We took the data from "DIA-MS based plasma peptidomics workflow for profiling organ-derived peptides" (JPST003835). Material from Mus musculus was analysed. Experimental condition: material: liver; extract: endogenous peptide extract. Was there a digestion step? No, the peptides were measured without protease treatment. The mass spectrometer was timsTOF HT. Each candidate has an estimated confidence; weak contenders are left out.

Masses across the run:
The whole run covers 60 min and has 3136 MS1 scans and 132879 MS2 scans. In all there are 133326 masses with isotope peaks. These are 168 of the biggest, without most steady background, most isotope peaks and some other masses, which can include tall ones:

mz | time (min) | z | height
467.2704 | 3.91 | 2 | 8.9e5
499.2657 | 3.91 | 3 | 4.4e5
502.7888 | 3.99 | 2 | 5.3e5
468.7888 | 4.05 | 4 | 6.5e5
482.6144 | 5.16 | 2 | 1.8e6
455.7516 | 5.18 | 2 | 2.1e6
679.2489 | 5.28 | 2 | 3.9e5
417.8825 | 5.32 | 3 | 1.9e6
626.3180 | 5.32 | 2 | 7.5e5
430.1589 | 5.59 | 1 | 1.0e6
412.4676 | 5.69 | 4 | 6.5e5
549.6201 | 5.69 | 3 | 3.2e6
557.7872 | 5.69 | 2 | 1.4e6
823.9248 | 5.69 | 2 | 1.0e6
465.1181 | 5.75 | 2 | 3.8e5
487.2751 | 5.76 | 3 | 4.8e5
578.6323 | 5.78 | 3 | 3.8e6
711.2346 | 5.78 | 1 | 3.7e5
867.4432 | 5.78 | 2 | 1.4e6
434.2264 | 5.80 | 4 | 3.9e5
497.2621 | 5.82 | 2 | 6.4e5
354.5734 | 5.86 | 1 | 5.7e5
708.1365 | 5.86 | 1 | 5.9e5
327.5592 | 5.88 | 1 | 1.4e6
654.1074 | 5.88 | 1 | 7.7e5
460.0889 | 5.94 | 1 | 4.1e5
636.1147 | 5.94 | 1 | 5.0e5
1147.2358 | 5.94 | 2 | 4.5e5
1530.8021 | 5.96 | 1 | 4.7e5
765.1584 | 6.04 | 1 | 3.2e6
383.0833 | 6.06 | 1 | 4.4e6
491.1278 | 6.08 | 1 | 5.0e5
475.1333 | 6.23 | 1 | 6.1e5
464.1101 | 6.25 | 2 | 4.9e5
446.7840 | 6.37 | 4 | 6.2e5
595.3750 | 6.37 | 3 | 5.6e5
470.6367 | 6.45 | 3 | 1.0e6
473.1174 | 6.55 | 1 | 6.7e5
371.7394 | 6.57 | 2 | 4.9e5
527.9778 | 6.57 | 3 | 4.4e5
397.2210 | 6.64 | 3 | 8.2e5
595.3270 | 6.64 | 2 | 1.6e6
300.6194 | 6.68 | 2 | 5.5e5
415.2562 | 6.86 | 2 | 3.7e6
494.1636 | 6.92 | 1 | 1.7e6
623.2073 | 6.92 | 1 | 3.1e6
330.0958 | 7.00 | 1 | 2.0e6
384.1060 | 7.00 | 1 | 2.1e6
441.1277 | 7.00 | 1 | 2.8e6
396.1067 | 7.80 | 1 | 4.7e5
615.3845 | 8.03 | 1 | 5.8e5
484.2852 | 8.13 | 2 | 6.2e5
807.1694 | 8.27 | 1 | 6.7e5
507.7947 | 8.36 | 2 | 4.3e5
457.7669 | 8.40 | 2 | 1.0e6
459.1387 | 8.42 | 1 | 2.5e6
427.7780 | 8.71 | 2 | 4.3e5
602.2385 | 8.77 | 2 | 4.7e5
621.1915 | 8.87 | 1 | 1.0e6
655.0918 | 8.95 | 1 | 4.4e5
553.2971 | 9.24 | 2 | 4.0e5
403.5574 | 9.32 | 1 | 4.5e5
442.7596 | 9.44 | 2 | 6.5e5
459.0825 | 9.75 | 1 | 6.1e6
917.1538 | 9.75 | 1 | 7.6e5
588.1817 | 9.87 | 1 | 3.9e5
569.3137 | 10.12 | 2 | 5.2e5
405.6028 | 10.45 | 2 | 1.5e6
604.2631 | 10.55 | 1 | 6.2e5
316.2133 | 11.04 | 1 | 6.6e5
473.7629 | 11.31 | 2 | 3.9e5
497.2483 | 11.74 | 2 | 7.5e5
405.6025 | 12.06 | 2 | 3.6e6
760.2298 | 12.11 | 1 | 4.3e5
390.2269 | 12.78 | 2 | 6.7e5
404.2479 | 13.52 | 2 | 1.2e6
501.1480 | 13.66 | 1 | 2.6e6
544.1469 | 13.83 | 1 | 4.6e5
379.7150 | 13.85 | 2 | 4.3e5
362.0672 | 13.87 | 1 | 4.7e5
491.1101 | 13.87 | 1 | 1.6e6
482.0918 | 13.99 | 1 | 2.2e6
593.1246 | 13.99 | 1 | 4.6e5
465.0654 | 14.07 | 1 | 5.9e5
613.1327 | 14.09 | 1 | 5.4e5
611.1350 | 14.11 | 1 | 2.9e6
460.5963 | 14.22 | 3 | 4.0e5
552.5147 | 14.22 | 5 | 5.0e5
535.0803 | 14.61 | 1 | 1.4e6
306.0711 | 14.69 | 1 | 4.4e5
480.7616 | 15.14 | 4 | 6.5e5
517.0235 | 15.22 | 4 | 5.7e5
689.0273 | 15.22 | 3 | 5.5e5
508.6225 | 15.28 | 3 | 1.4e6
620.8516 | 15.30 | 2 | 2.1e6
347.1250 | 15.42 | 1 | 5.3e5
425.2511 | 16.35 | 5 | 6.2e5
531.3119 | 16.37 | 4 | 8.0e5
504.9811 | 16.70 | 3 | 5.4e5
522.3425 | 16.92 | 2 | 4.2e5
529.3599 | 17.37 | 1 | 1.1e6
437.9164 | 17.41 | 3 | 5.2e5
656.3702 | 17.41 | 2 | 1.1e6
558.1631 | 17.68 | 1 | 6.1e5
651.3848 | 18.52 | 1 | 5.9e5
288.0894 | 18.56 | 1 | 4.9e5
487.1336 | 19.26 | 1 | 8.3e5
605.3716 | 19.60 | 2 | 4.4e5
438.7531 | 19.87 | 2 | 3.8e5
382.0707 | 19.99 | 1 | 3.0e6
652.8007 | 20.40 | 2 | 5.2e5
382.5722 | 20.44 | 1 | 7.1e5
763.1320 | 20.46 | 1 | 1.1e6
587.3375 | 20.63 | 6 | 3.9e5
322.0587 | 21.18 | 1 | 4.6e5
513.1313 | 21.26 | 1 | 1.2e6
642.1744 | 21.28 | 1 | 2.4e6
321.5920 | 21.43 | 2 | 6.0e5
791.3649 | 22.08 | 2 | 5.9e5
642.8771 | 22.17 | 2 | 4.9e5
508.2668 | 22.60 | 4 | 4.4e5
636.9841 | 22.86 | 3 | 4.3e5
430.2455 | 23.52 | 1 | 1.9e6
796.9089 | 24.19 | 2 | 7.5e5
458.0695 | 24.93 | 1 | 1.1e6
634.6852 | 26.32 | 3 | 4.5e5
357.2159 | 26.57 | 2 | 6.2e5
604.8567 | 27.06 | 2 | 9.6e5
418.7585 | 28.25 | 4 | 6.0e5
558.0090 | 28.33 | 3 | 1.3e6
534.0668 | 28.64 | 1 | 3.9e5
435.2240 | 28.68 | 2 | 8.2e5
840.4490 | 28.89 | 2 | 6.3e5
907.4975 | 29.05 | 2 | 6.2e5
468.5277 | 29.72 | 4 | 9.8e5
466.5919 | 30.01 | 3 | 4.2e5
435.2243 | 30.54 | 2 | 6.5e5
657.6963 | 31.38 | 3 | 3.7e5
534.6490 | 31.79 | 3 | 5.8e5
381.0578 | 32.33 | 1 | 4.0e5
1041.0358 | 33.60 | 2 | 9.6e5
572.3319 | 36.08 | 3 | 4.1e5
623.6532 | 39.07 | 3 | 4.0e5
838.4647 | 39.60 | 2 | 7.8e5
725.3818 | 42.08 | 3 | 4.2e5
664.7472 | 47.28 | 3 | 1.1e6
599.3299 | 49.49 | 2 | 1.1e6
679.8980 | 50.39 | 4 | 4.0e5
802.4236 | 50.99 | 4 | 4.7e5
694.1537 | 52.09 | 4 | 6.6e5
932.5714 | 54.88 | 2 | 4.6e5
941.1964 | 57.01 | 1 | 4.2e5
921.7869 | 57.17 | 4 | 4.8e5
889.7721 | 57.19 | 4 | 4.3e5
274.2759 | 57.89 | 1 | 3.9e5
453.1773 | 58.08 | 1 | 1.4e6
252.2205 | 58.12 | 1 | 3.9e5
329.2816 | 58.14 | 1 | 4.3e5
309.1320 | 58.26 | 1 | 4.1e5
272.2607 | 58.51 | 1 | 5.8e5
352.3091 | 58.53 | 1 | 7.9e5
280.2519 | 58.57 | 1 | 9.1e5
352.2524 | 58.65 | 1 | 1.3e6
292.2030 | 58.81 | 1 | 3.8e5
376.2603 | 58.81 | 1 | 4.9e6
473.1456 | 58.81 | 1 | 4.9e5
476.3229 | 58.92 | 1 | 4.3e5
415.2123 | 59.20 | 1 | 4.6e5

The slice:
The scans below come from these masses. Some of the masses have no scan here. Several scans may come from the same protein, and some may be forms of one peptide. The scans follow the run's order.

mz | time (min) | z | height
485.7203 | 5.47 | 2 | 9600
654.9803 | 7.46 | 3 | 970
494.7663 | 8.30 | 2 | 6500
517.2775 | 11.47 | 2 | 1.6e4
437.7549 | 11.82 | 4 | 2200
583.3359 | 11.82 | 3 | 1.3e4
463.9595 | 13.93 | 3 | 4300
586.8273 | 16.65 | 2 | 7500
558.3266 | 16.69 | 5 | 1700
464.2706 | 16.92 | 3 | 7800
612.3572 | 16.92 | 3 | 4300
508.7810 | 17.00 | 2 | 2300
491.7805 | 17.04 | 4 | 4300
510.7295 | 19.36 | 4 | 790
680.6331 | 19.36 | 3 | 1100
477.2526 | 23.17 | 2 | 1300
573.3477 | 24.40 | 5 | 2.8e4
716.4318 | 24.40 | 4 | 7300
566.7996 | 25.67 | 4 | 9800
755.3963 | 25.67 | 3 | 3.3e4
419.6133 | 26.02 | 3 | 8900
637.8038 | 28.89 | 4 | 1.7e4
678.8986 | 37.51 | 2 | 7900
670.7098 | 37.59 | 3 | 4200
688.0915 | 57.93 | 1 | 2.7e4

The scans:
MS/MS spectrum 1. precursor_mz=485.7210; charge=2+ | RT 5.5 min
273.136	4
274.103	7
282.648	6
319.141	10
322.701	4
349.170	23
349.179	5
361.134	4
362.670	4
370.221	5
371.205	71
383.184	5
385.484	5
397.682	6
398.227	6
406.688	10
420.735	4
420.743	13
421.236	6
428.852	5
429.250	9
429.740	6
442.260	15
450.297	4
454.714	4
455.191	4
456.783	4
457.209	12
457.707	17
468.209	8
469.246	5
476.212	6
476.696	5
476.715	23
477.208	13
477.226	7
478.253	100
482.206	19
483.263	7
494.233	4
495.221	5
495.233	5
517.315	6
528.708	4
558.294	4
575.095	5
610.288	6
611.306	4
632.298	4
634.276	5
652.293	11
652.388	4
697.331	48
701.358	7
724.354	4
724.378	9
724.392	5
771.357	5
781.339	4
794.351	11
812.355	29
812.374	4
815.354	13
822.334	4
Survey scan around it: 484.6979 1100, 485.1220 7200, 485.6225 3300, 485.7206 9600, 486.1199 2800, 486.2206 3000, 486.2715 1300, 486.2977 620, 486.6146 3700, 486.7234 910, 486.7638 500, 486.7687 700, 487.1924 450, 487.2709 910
Assignment: GTDSKYYH 99%
Source protein: Cathepsin D (Ctsd, P18242)
Matched peaks:
ion	m/z
y5	697.33
y6	812.36
y5^2	349.17
p-H2O^2	476.72
y3	482.21
p-NH3^2	477.21
b7	815.35
y7^2	457.21
y6-H2O	794.35
b6	652.29
y2	319.14
y6^2	406.69
b3	274.10
y4	610.29
y6-H2O^2	397.68
b6-H2O	634.28
b4	361.13

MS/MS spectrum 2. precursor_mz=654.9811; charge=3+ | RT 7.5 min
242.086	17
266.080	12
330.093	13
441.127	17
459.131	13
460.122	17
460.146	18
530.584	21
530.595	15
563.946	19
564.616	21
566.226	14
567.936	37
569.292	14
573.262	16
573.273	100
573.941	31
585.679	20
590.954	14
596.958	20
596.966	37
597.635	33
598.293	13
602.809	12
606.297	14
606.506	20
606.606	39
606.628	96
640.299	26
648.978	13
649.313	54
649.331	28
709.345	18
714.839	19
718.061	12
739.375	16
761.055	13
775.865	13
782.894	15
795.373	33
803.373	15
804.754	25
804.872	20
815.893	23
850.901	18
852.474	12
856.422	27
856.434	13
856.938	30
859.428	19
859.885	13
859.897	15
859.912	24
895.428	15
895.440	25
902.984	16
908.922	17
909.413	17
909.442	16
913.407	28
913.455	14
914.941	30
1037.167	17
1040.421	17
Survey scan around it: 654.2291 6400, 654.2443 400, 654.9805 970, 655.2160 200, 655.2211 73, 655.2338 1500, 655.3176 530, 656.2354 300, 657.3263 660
Assignment: HDSPETSPIRSTHSGQVQ 60%; alternatively MNQYSREPGRYRFMGA 5%
More than one sequence is compatible with the scan.
Source protein: Carboxylic ester hydrolase (Ces2g, E9PV38), if the peptide is right
Matched peaks for the leading candidate:
ion	m/z
p-NH3^3	649.31
b15^2	795.37
b13-NH3^2	714.84
b16-NH3^2	850.90
b17^2	908.92
y17^2	913.46
b5	566.23
p-H2O^3	648.98

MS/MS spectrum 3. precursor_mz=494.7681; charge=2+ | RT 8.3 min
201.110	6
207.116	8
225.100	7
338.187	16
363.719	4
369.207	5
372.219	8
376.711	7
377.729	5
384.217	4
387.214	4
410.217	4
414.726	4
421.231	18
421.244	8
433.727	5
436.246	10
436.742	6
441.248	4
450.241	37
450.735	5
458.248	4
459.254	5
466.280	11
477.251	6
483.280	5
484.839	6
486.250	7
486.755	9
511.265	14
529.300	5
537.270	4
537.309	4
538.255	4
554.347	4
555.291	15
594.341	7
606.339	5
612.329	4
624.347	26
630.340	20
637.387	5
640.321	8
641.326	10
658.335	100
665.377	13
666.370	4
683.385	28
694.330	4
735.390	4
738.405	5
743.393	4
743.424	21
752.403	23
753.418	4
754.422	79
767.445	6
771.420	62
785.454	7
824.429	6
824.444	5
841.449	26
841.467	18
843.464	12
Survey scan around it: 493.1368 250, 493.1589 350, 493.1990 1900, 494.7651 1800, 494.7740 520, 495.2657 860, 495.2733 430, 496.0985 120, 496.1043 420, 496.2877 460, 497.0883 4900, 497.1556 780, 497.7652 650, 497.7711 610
Assignment: FSAKSHIQA 99%
Source protein: Translocon-associated protein subunit delta (Ssr4, Q62186)
Matched peaks:
ion	m/z
b6	658.34
y7	754.42
b7	771.42
b8^2	450.24
y6	683.39
y8	841.45
a7	743.42
a6	630.34
y8^2	421.23
y5	555.29
y6-H2O	665.38
int KSHI	466.28
b6-H2O	640.32
a2	207.12
int SH	225.10
p-NH3^2	486.25
y8-NH3	824.43

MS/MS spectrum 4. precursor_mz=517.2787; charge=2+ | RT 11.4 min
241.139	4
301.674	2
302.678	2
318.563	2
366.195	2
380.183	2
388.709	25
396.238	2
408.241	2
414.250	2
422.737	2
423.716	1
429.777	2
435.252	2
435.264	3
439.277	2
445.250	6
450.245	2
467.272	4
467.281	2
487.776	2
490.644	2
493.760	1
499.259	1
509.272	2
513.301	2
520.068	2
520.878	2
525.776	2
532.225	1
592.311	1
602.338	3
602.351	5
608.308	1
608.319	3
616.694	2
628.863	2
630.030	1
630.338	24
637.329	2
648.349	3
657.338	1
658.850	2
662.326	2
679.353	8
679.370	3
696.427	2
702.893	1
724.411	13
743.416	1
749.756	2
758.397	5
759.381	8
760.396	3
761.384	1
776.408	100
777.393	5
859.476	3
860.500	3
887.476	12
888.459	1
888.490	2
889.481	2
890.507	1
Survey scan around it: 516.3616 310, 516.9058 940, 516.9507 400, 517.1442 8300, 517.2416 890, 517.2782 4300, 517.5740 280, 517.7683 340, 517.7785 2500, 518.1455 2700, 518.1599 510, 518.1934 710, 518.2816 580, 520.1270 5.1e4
Assignment: GSLPARAAYQ 99%
Source protein: 2-iminobutanoate/2-iminopropanoate deaminase (Rida, P52760)
Matched peaks:
ion	m/z
y7	776.41
y7^2	388.71
int PARAAY	630.34
b8	724.41
b9	887.48
y7-NH3	759.38
y6	679.35
y8^2	445.25
int PARAA	467.27
y5	608.32
a9	859.48
y6-NH3	662.33
y8	889.48
int PARA	396.24

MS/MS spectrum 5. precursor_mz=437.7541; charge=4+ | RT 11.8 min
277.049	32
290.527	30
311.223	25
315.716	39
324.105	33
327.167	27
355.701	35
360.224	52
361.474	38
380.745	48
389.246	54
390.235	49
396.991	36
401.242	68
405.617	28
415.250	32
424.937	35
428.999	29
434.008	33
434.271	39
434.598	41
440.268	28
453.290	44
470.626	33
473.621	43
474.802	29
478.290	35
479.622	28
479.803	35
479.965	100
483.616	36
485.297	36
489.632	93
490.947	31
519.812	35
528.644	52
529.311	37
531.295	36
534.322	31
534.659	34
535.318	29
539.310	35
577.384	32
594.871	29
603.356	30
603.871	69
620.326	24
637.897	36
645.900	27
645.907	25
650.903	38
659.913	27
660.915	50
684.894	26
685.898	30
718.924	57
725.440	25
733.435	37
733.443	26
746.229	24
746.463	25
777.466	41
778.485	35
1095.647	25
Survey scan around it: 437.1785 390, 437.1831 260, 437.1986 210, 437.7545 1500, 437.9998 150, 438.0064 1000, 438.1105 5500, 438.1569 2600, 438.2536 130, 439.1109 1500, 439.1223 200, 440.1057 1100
Assignment: HLRKLEKDGKIFYT 90%
Source protein: Endoribonuclease LACTB2 (Lactb2, Q99KR3)
Matched peaks:
ion	m/z
b6^2	389.25
b7^2	453.29
b6	777.47
b5-H2O^2	315.72
b11-H2O^2	650.90
b12^2	733.44
y6-H2O^2	355.70
b9^2	539.31
b10^2	603.36
b11^3	440.27
b11^2	659.91

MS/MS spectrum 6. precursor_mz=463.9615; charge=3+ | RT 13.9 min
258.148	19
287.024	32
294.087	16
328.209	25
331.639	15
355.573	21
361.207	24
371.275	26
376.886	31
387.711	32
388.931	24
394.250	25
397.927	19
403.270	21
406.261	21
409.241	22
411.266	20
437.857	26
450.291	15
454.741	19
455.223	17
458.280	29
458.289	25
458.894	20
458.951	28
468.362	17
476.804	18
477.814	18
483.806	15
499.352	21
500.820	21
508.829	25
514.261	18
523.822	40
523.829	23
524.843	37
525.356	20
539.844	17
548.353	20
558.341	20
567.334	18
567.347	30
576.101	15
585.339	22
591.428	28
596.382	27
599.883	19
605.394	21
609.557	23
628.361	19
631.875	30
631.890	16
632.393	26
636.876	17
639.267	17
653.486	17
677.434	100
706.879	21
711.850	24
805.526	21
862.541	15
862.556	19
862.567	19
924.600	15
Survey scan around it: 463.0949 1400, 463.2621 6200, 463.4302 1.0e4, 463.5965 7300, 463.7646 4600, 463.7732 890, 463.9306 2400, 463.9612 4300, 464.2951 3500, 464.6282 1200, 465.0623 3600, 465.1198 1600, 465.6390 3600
Assignment: KKSPSGKLRLLY 99%
Source protein: Fructose-1,6-bisphosphatase 1 (Fbp1, Q9QXD6)
Matched peaks:
ion	m/z
y5	677.43
y9^2	523.82
p-NH3^3	458.28
b11-NH3^2	596.38
b6	585.34
y6^2	403.27
y6	805.53
y10-H2O^2	558.34
b10^2	548.35
y7	862.56
y10^2	567.33
b10-NH3^2	539.84

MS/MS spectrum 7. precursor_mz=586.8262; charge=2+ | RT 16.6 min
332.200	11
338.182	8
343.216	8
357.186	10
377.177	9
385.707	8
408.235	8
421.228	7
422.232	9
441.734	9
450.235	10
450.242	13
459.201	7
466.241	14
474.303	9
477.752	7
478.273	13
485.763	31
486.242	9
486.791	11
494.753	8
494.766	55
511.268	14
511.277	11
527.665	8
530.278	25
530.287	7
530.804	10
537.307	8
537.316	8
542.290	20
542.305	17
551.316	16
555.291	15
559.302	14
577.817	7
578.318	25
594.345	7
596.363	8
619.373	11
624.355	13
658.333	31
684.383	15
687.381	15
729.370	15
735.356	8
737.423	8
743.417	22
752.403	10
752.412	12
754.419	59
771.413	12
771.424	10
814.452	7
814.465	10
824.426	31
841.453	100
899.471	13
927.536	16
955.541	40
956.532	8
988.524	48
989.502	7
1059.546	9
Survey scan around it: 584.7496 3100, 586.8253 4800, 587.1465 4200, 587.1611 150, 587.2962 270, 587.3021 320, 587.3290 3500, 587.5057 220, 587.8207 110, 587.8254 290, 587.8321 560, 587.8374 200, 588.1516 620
Compared with scan 3, the neutral mass is about 184.12 Da heavier. Recurring here: that scan's y5, y7, y8 and y8^2. Moved by the same mass, divided by the ion's charge: that scan's b7 to 955.54 (b9 here), b8^2 to 542.31 (b10^2 here).
Assignment: LAFSAKSHIQA 99%
Source protein: Translocon-associated protein subunit delta (Ssr4, Q62186)
Matched peaks:
ion	m/z
y8	841.45
y7	754.42
y9^2	494.77
y9	988.52
b9	955.54
y9-H2O^2	485.76
p-NH3^2	578.32
b10^2	542.31
y5	555.29
b7-H2O	687.38
int SHIQ	466.24
b9^2	478.27
b3	332.20
y9-NH3^2	486.24
y10	1059.55
int SHI	338.18
y8^2	421.23
y10^2	530.29
p-H2O^2	577.82

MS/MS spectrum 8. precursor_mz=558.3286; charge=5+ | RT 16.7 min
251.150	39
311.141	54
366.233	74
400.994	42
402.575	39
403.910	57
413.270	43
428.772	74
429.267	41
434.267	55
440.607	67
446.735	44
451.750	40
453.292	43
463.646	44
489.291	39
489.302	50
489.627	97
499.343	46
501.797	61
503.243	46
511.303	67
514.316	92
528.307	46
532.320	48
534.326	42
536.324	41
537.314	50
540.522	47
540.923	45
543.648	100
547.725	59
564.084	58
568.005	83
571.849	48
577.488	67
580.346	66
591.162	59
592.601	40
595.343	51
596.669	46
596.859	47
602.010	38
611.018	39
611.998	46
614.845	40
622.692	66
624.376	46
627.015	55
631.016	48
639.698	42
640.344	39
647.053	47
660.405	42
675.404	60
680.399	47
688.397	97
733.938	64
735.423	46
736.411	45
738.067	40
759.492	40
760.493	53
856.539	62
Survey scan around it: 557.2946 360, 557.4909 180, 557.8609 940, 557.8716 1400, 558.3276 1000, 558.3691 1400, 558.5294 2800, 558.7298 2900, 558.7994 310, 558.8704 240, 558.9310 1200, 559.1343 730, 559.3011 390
Assignment: HLRKLEKDGKIFYTTTPVKKWKA 90%
Source protein: Endoribonuclease LACTB2 (Lactb2, Q99KR3)
Matched peaks:
ion	m/z
b13^3	543.65
y4-H2O	514.32
y7^2	428.77
y10^2	580.35
y7	856.54
b8-H2O^2	501.80
y4	532.32
y13^3	528.31
y12^2	735.42
b7^2	453.29
y6	759.49
b2	251.15
b12^3	489.29
b10^3	402.58
b15^3	611.02

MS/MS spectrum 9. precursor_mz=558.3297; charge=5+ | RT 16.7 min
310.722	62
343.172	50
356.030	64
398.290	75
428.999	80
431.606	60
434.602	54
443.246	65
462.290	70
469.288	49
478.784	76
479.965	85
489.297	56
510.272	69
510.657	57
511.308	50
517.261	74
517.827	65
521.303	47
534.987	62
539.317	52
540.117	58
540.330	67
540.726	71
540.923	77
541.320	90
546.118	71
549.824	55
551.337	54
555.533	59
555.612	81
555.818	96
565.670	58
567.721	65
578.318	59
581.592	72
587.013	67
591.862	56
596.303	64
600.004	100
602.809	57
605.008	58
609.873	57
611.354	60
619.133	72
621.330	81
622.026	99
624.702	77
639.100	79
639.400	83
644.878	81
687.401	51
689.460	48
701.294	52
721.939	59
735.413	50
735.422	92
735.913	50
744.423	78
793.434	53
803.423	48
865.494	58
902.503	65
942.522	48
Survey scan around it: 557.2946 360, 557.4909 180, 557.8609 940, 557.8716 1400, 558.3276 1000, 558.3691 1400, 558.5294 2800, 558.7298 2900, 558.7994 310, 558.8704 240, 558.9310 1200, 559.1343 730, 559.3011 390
Assignment: HLRKLEKDGKIFYTTTPVKKWKA 60%
Source protein: Endoribonuclease LACTB2 (Lactb2, Q99KR3), if the peptide is right
Matched peaks:
ion	m/z
b14^2	865.49
b12^3	489.30
b9^2	539.32
y12^2	735.41
y12^2+i	735.91
y9-NH3^2	521.30

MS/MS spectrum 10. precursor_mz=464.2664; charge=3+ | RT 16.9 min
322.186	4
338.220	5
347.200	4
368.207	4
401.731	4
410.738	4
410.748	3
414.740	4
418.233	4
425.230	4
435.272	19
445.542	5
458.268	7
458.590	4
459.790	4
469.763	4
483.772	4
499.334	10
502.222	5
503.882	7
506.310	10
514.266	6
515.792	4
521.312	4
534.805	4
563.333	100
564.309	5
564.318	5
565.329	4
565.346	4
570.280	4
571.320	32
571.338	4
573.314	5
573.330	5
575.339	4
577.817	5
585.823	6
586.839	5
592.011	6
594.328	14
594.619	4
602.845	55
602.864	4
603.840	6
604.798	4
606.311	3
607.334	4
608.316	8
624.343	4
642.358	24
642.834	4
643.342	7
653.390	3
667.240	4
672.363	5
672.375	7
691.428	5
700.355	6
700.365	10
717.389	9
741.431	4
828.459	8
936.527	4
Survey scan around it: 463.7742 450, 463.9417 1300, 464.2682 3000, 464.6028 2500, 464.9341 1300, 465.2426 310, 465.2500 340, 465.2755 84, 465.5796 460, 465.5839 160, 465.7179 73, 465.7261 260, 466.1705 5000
Assignment: SVLRDEKGALFR 99%
Source protein: Acyl-coenzyme A thioesterase 1 (Acot1, O55137) (or a close relative)
Matched peaks:
ion	m/z
y5	563.33
y10^2	602.85
b5	571.32
y3	435.27
y10-NH3^2	594.33
b6	700.37
y4	506.31
b7	828.46
p-H2O^3	458.27
int LRDE	514.27
y6	691.43
p-NH3^3	458.59
y2	322.19
y7-H2O^2	401.73
b9-H2O^2	469.76
y7^2	410.74

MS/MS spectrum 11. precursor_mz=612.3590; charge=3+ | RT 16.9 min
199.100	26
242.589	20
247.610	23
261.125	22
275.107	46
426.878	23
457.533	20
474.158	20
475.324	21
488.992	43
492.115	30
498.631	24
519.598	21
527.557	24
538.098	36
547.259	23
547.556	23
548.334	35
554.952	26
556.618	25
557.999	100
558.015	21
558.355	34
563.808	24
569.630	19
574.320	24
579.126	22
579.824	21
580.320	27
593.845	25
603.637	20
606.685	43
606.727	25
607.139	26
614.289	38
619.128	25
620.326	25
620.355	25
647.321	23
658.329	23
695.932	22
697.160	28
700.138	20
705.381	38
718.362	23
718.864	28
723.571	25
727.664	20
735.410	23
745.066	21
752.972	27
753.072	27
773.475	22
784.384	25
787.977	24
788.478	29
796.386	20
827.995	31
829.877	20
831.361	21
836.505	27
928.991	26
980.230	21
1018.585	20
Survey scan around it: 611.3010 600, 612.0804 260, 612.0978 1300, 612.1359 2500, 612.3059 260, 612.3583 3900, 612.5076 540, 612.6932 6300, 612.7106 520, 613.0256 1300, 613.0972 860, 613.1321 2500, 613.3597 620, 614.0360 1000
Assignment: YPANKKSPSGKLRLLY 60%
Source protein: Fructose-1,6-bisphosphatase 1 (Fbp1, Q9QXD6), if the peptide is right
Matched peaks:
ion	m/z
y15^3	558.00
p-NH3^3	606.69
y15-NH3^2	828.00
y14^2+i	788.48
y15^2	836.51
b11^2+i	580.32
y14^2	787.98
b2	261.13
b11^2	579.82

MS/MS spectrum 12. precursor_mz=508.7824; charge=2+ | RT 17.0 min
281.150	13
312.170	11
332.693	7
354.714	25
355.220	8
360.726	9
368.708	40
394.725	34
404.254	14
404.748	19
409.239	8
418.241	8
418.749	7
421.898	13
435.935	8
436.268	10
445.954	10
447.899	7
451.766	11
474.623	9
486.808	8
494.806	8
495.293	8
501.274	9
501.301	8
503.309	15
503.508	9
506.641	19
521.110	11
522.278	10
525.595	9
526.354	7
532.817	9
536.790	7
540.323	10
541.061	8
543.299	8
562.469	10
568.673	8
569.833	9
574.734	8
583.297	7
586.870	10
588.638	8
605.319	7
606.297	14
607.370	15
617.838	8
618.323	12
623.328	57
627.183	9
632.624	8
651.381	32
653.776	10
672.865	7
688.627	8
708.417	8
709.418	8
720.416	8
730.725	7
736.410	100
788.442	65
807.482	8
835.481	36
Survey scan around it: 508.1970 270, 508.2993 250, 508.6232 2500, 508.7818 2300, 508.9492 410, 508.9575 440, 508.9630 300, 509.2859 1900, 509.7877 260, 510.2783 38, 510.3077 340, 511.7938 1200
Assignment: DIHRTLVY 99%
Source protein: Fructose-1,6-bisphosphatase 1 (Fbp1, Q9QXD6)
Matched peaks:
ion	m/z
b6	736.41
y6	788.44
b5	623.33
b6^2	368.71
b7	835.48
y6^2	394.73
y5	651.38
b5-NH3	606.30
y2	281.15
b5^2	312.17
b4	522.28
a7	807.48
b7-H2O^2	409.24
b7^2	418.24
a6	708.42
b5-H2O	605.32

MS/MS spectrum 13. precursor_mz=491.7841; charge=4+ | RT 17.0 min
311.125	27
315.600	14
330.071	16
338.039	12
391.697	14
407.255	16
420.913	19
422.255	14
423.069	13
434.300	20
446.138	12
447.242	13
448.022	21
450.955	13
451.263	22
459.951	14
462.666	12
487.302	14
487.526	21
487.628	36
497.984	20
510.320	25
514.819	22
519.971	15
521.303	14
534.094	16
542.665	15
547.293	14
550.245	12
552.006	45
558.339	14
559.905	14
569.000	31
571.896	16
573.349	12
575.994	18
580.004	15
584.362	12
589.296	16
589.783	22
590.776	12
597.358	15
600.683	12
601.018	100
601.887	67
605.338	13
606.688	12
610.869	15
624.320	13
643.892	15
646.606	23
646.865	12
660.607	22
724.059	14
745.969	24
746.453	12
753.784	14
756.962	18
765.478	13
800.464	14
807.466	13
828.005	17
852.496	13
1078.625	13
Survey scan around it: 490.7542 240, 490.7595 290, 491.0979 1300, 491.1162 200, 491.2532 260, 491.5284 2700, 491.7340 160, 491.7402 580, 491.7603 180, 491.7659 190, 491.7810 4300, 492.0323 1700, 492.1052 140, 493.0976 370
Assignment: YPANKKSPSGKLRLLYE 90%
Source protein: Fructose-1,6-bisphosphatase 1 (Fbp1, Q9QXD6)
Matched peaks:
ion	m/z
y16^3	601.02
y2	311.13
p-NH3^4	487.53
y8-H2O^2	487.30
y15^2	852.50
y9	1078.63

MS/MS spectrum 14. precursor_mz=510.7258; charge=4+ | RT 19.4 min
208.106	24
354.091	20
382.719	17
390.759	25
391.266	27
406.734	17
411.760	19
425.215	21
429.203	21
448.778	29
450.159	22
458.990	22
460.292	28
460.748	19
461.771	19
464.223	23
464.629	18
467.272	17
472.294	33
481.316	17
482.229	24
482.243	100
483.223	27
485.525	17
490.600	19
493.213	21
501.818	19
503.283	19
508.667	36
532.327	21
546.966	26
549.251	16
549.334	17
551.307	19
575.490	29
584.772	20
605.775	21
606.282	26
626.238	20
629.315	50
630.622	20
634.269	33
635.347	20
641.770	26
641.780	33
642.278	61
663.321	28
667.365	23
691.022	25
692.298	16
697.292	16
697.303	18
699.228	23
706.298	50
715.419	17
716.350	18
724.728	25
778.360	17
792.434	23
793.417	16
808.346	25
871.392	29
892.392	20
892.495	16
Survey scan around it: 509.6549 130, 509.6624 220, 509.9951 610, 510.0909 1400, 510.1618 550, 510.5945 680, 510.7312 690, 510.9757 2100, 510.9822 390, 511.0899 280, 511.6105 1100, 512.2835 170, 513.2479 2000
Assignment: RYGDFRADDADEFGYSR 90%
Source protein: Staphylococcal nuclease domain-containing protein 1 (Snd1, Q78PY7)
Matched peaks:
ion	m/z
b12^2	706.30
y5	629.32
b11^2	641.78
b14^2	808.35
y4	482.23
y4-H2O	464.22
y3	425.22
b6-NH3	778.36
y12-H2O^2	692.30
b12-H2O^2	697.29

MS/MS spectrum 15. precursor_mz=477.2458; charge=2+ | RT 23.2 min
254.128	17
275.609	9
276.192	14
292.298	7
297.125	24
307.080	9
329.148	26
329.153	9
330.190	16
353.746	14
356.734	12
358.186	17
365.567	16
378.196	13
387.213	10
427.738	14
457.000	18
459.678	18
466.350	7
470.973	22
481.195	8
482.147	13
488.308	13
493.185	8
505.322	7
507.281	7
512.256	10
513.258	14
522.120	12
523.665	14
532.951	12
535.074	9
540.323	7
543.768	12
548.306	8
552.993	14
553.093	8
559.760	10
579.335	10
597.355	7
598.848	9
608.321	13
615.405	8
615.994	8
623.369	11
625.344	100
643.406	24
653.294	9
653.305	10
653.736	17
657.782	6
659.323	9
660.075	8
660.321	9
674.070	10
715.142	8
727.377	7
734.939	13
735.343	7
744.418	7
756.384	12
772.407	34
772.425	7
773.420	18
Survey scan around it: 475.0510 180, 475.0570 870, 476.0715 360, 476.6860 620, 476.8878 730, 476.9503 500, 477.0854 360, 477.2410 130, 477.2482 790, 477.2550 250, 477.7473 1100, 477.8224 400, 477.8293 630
Assignment: SNRPGLFY 65%
Source protein: Cytochrome c oxidase subunit 2 (Mtco2, P00405), if the peptide is right
Matched peaks:
ion	m/z
b6	625.34
b7	772.41
y2	329.15
b3	358.19
a3	330.19
b7-NH3^2	378.20
b5	512.26

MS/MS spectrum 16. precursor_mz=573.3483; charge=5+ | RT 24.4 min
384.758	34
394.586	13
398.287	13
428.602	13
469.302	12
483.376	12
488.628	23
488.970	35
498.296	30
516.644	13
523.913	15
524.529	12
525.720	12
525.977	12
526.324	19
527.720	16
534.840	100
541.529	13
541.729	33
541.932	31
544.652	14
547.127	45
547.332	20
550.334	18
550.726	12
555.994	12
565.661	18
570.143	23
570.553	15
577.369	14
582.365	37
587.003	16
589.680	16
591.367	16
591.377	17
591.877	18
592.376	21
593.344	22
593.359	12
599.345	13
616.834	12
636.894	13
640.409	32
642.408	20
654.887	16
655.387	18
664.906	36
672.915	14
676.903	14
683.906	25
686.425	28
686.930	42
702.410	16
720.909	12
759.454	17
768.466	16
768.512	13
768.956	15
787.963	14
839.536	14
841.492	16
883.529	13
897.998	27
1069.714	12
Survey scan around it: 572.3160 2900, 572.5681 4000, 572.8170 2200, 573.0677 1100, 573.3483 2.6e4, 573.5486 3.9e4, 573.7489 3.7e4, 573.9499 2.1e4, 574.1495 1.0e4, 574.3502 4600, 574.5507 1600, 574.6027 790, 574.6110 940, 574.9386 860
Assignment: LRKLEKDGKIFYTTTPVKKWKAVL 90%
Source protein: Endoribonuclease LACTB2 (Lactb2, Q99KR3)
Matched peaks:
ion	m/z
b9^2	534.84
y12^2+i	686.93
b10-H2O^2	582.37
b11^2	664.91
b6^2	384.76
b5	640.41
y12^2	686.43
b15^2	898.00
b9-NH3^2	526.32
y13-NH3^2	759.45
y14^2	841.49
b10^2	591.37
b13-H2O^2	787.96
b3	398.29
b10^3	394.59
y5-NH3	599.35
b6	768.51
b7	883.53
y23^5	550.73

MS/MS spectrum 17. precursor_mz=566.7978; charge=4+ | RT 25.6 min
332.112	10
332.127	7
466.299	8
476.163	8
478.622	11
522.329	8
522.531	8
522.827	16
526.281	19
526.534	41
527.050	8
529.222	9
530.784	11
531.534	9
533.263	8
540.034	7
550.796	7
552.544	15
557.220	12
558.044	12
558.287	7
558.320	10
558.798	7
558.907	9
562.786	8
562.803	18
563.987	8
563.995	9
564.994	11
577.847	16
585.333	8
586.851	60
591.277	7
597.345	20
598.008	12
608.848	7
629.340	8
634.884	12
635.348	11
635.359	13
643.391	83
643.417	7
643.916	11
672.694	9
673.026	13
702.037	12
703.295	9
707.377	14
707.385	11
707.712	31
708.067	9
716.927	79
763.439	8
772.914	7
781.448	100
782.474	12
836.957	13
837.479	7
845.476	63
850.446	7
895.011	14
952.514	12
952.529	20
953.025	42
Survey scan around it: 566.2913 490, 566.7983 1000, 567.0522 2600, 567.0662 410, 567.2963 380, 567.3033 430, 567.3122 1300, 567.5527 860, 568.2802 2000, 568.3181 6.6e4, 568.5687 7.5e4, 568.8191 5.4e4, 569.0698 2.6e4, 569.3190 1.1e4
Assignment: GSSEDVQEFLEIYRKHKAK 99%
Source protein: Fructose-1,6-bisphosphatase 1 (Fbp1, Q9QXD6)
Matched peaks:
ion	m/z
y12^2	781.45
y10^2	643.39
y11^2	716.93
y13^2	845.48
y9^2	586.85
y15^2+i	953.03
y17^3+i	707.71
y15^2	952.53
y9-H2O^2	577.85
y18^4	552.54
y17^3	707.38
y14^2	895.01
y13-NH3^2	836.96
b6-H2O	557.22
y10-NH3^2	634.88
y17^4	530.78
y15^3	635.35
int SED	332.11
b7	703.30
y8^2	522.33
b5	476.16
y13^3	563.99

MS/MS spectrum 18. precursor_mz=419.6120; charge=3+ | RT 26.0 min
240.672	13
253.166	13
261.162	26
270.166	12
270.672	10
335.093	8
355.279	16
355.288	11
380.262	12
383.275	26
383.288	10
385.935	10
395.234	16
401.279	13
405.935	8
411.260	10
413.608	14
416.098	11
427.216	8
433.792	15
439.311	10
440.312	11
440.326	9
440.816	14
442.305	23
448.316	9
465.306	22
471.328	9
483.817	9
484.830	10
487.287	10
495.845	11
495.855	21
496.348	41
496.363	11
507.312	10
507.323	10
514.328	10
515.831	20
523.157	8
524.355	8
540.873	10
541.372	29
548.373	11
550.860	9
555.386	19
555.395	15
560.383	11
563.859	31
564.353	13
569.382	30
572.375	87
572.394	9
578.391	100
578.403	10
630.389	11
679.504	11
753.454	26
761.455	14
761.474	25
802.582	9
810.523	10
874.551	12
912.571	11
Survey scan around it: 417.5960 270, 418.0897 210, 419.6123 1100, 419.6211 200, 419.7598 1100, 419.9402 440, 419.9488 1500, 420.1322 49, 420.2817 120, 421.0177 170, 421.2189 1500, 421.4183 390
Assignment: IIRIPLRKFT 99%
Source protein: Cathepsin D (Ctsd, P18242)
Matched peaks:
ion	m/z
y9^2	572.38
y9-NH3^2	563.86
b9^2	569.38
b3	383.28
y6	761.47
b8^2	495.86
y8^2	515.83
a3	355.28
y3	395.23
p-H2O^3	413.61
y7	874.55
b4	496.36
b9-H2O^2	560.38
y8-NH3^2	507.31

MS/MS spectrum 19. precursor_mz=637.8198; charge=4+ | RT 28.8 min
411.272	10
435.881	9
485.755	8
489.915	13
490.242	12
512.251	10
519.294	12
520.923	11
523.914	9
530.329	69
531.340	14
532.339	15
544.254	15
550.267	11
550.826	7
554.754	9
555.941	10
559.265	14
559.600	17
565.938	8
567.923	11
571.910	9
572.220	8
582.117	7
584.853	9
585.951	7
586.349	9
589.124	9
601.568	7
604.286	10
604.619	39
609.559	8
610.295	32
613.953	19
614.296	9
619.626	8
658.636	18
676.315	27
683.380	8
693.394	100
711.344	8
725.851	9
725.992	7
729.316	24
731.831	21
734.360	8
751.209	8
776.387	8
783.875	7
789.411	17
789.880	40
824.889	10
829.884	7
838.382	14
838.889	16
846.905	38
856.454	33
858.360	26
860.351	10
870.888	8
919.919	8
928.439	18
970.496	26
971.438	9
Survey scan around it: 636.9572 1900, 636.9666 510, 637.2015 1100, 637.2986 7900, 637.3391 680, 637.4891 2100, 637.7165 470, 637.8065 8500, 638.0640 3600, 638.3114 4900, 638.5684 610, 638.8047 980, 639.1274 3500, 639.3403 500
Assignment: [+42.0106]-AASRDADEIHKDVQNYYGNVLK 99%
Source protein: Arsenite methyltransferase (As3mt, Q91WU5)
Matched peaks:
ion	m/z
y6	693.39
y5	530.33
b14^2	789.88
b15^2	846.91
y7	856.45
b11-NH3^2	610.30
b12^2	676.32
b8	858.36
y8	970.50
b7	729.32
b16^2	928.44
y13^2	789.41
b15-NH3^2+i	838.89
b15-NH3^2	838.38
b10^2	554.75
b13^2	725.85
b6	614.30
b9	971.44
y8^2	485.76
b16-NH3^2	919.92
y21^4	609.56

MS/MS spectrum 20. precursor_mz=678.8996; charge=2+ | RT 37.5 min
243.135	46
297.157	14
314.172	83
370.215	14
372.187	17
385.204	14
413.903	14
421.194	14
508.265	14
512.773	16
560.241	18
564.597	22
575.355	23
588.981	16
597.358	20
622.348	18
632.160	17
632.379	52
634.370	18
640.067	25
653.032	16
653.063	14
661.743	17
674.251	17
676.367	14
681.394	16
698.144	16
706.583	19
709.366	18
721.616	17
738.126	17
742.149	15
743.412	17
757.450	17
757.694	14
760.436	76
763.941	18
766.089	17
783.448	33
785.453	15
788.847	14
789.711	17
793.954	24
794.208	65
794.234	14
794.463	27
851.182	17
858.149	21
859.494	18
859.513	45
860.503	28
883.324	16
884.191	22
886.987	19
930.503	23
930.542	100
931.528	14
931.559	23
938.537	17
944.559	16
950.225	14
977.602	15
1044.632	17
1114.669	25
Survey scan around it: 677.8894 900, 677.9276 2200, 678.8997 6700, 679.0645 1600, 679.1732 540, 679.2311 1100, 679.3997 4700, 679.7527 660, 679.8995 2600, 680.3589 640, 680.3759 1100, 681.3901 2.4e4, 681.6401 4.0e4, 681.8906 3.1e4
Assignment: IEAIAVQGPFIKA 99%
Source protein: 2-iminobutanoate/2-iminopropanoate deaminase (Rida, P52760)
Matched peaks:
ion	m/z
y9	930.54
b3	314.17
y7	760.44
y6	632.38
b2	243.14
y11	1114.67
y5	575.36
b6	597.36
y8	859.49
b12^2	634.37
y12^2	622.35
y7-NH3	743.41

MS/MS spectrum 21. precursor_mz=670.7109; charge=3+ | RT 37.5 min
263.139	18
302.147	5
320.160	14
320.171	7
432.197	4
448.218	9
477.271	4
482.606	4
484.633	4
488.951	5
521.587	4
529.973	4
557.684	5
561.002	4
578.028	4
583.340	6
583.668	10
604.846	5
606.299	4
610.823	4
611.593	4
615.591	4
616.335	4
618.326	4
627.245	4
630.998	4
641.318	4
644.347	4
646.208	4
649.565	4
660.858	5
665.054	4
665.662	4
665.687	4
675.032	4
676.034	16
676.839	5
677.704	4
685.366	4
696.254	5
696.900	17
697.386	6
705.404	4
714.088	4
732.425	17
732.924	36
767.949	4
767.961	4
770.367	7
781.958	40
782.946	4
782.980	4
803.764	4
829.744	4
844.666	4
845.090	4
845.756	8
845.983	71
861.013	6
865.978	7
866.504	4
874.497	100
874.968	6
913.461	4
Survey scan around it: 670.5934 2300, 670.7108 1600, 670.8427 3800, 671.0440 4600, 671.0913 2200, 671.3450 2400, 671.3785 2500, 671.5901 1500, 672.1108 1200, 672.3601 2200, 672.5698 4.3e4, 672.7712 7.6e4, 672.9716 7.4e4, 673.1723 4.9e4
Assignment: ALPRGSRVEIEAIAVQGPF 90%
Source protein: 2-iminobutanoate/2-iminopropanoate deaminase (Rida, P52760)
Matched peaks:
ion	m/z
b17^2	874.50
b16^2	845.98
b15^2	781.96
y2	263.14
b14^2	732.43
b13^2	696.90
y3	320.16
y4	448.22
b17-NH3^2	865.98
b11^2	604.85
y9-H2O	913.46
y6	618.33

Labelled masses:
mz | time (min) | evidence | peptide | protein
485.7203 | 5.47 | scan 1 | GTDSKYYH | Ctsd
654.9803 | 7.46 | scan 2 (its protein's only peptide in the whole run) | HDSPETSPIRSTHSGQVQ (uncertain) | Ces2g, if the peptide is right (rests on one peptide)
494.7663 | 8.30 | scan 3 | FSAKSHIQA | Ssr4
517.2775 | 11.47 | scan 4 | GSLPARAAYQ | Rida
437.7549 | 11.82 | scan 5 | HLRKLEKDGKIFYT | Lactb2
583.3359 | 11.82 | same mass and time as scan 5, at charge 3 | HLRKLEKDGKIFYT | Lactb2
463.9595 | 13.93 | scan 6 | KKSPSGKLRLLY | Fbp1
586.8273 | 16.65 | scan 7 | LAFSAKSHIQA | Ssr4
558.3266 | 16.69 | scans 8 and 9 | HLRKLEKDGKIFYTTTPVKKWKA | Lactb2
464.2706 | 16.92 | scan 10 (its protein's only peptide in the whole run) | SVLRDEKGALFR | Acot1 (or a close relative) (rests on one peptide)
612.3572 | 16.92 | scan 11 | YPANKKSPSGKLRLLY (uncertain) | Fbp1, if the peptide is right
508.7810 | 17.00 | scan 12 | DIHRTLVY | Fbp1
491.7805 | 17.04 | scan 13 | YPANKKSPSGKLRLLYE | Fbp1
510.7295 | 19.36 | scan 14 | RYGDFRADDADEFGYSR | Snd1
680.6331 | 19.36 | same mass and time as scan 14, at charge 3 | RYGDFRADDADEFGYSR | Snd1
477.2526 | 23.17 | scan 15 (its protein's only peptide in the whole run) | SNRPGLFY (uncertain) | Mtco2, if the peptide is right (rests on one peptide)
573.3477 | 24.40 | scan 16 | LRKLEKDGKIFYTTTPVKKWKAVL | Lactb2
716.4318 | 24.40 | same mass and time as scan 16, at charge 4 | LRKLEKDGKIFYTTTPVKKWKAVL | Lactb2
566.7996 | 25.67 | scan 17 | GSSEDVQEFLEIYRKHKAK | Fbp1
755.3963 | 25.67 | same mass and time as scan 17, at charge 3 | GSSEDVQEFLEIYRKHKAK | Fbp1
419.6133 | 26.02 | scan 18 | IIRIPLRKFT | Ctsd
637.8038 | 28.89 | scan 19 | [+42.0106]-AASRDADEIHKDVQNYYGNVLK | As3mt
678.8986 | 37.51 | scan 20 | IEAIAVQGPFIKA | Rida
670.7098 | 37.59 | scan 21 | ALPRGSRVEIEAIAVQGPF | Rida
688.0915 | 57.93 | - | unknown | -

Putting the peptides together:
- Scans 1 and 18: 2 peptides of Cathepsin D (Ctsd, P18242). These scans cover residues 21-30 and 247-254 of its 410 residues.
- Scans 3 and 7: 2 peptides of Translocon-associated protein subunit delta (Ssr4, Q62186). These scans cover residues 162-172 of its 172 residues.
- Scans 4, 20 and 21: 3 peptides of 2-iminobutanoate/2-iminopropanoate deaminase (Rida, P52760). These scans cover residues 102-111 and 114-135 of its 135 residues.
- Scans 5, 8 and 16: 3 peptides of Endoribonuclease LACTB2 (Lactb2, Q99KR3). These scans cover residues 264-288 of its 288 residues. Scan 9 may belong here too.
- Scans 6, 12, 13 and 17: 4 peptides of Fructose-1,6-bisphosphatase 1 (Fbp1, Q9QXD6). These scans cover residues 252-259, 265-281 and 320-338 of its 338 residues. Scan 11 may belong here too.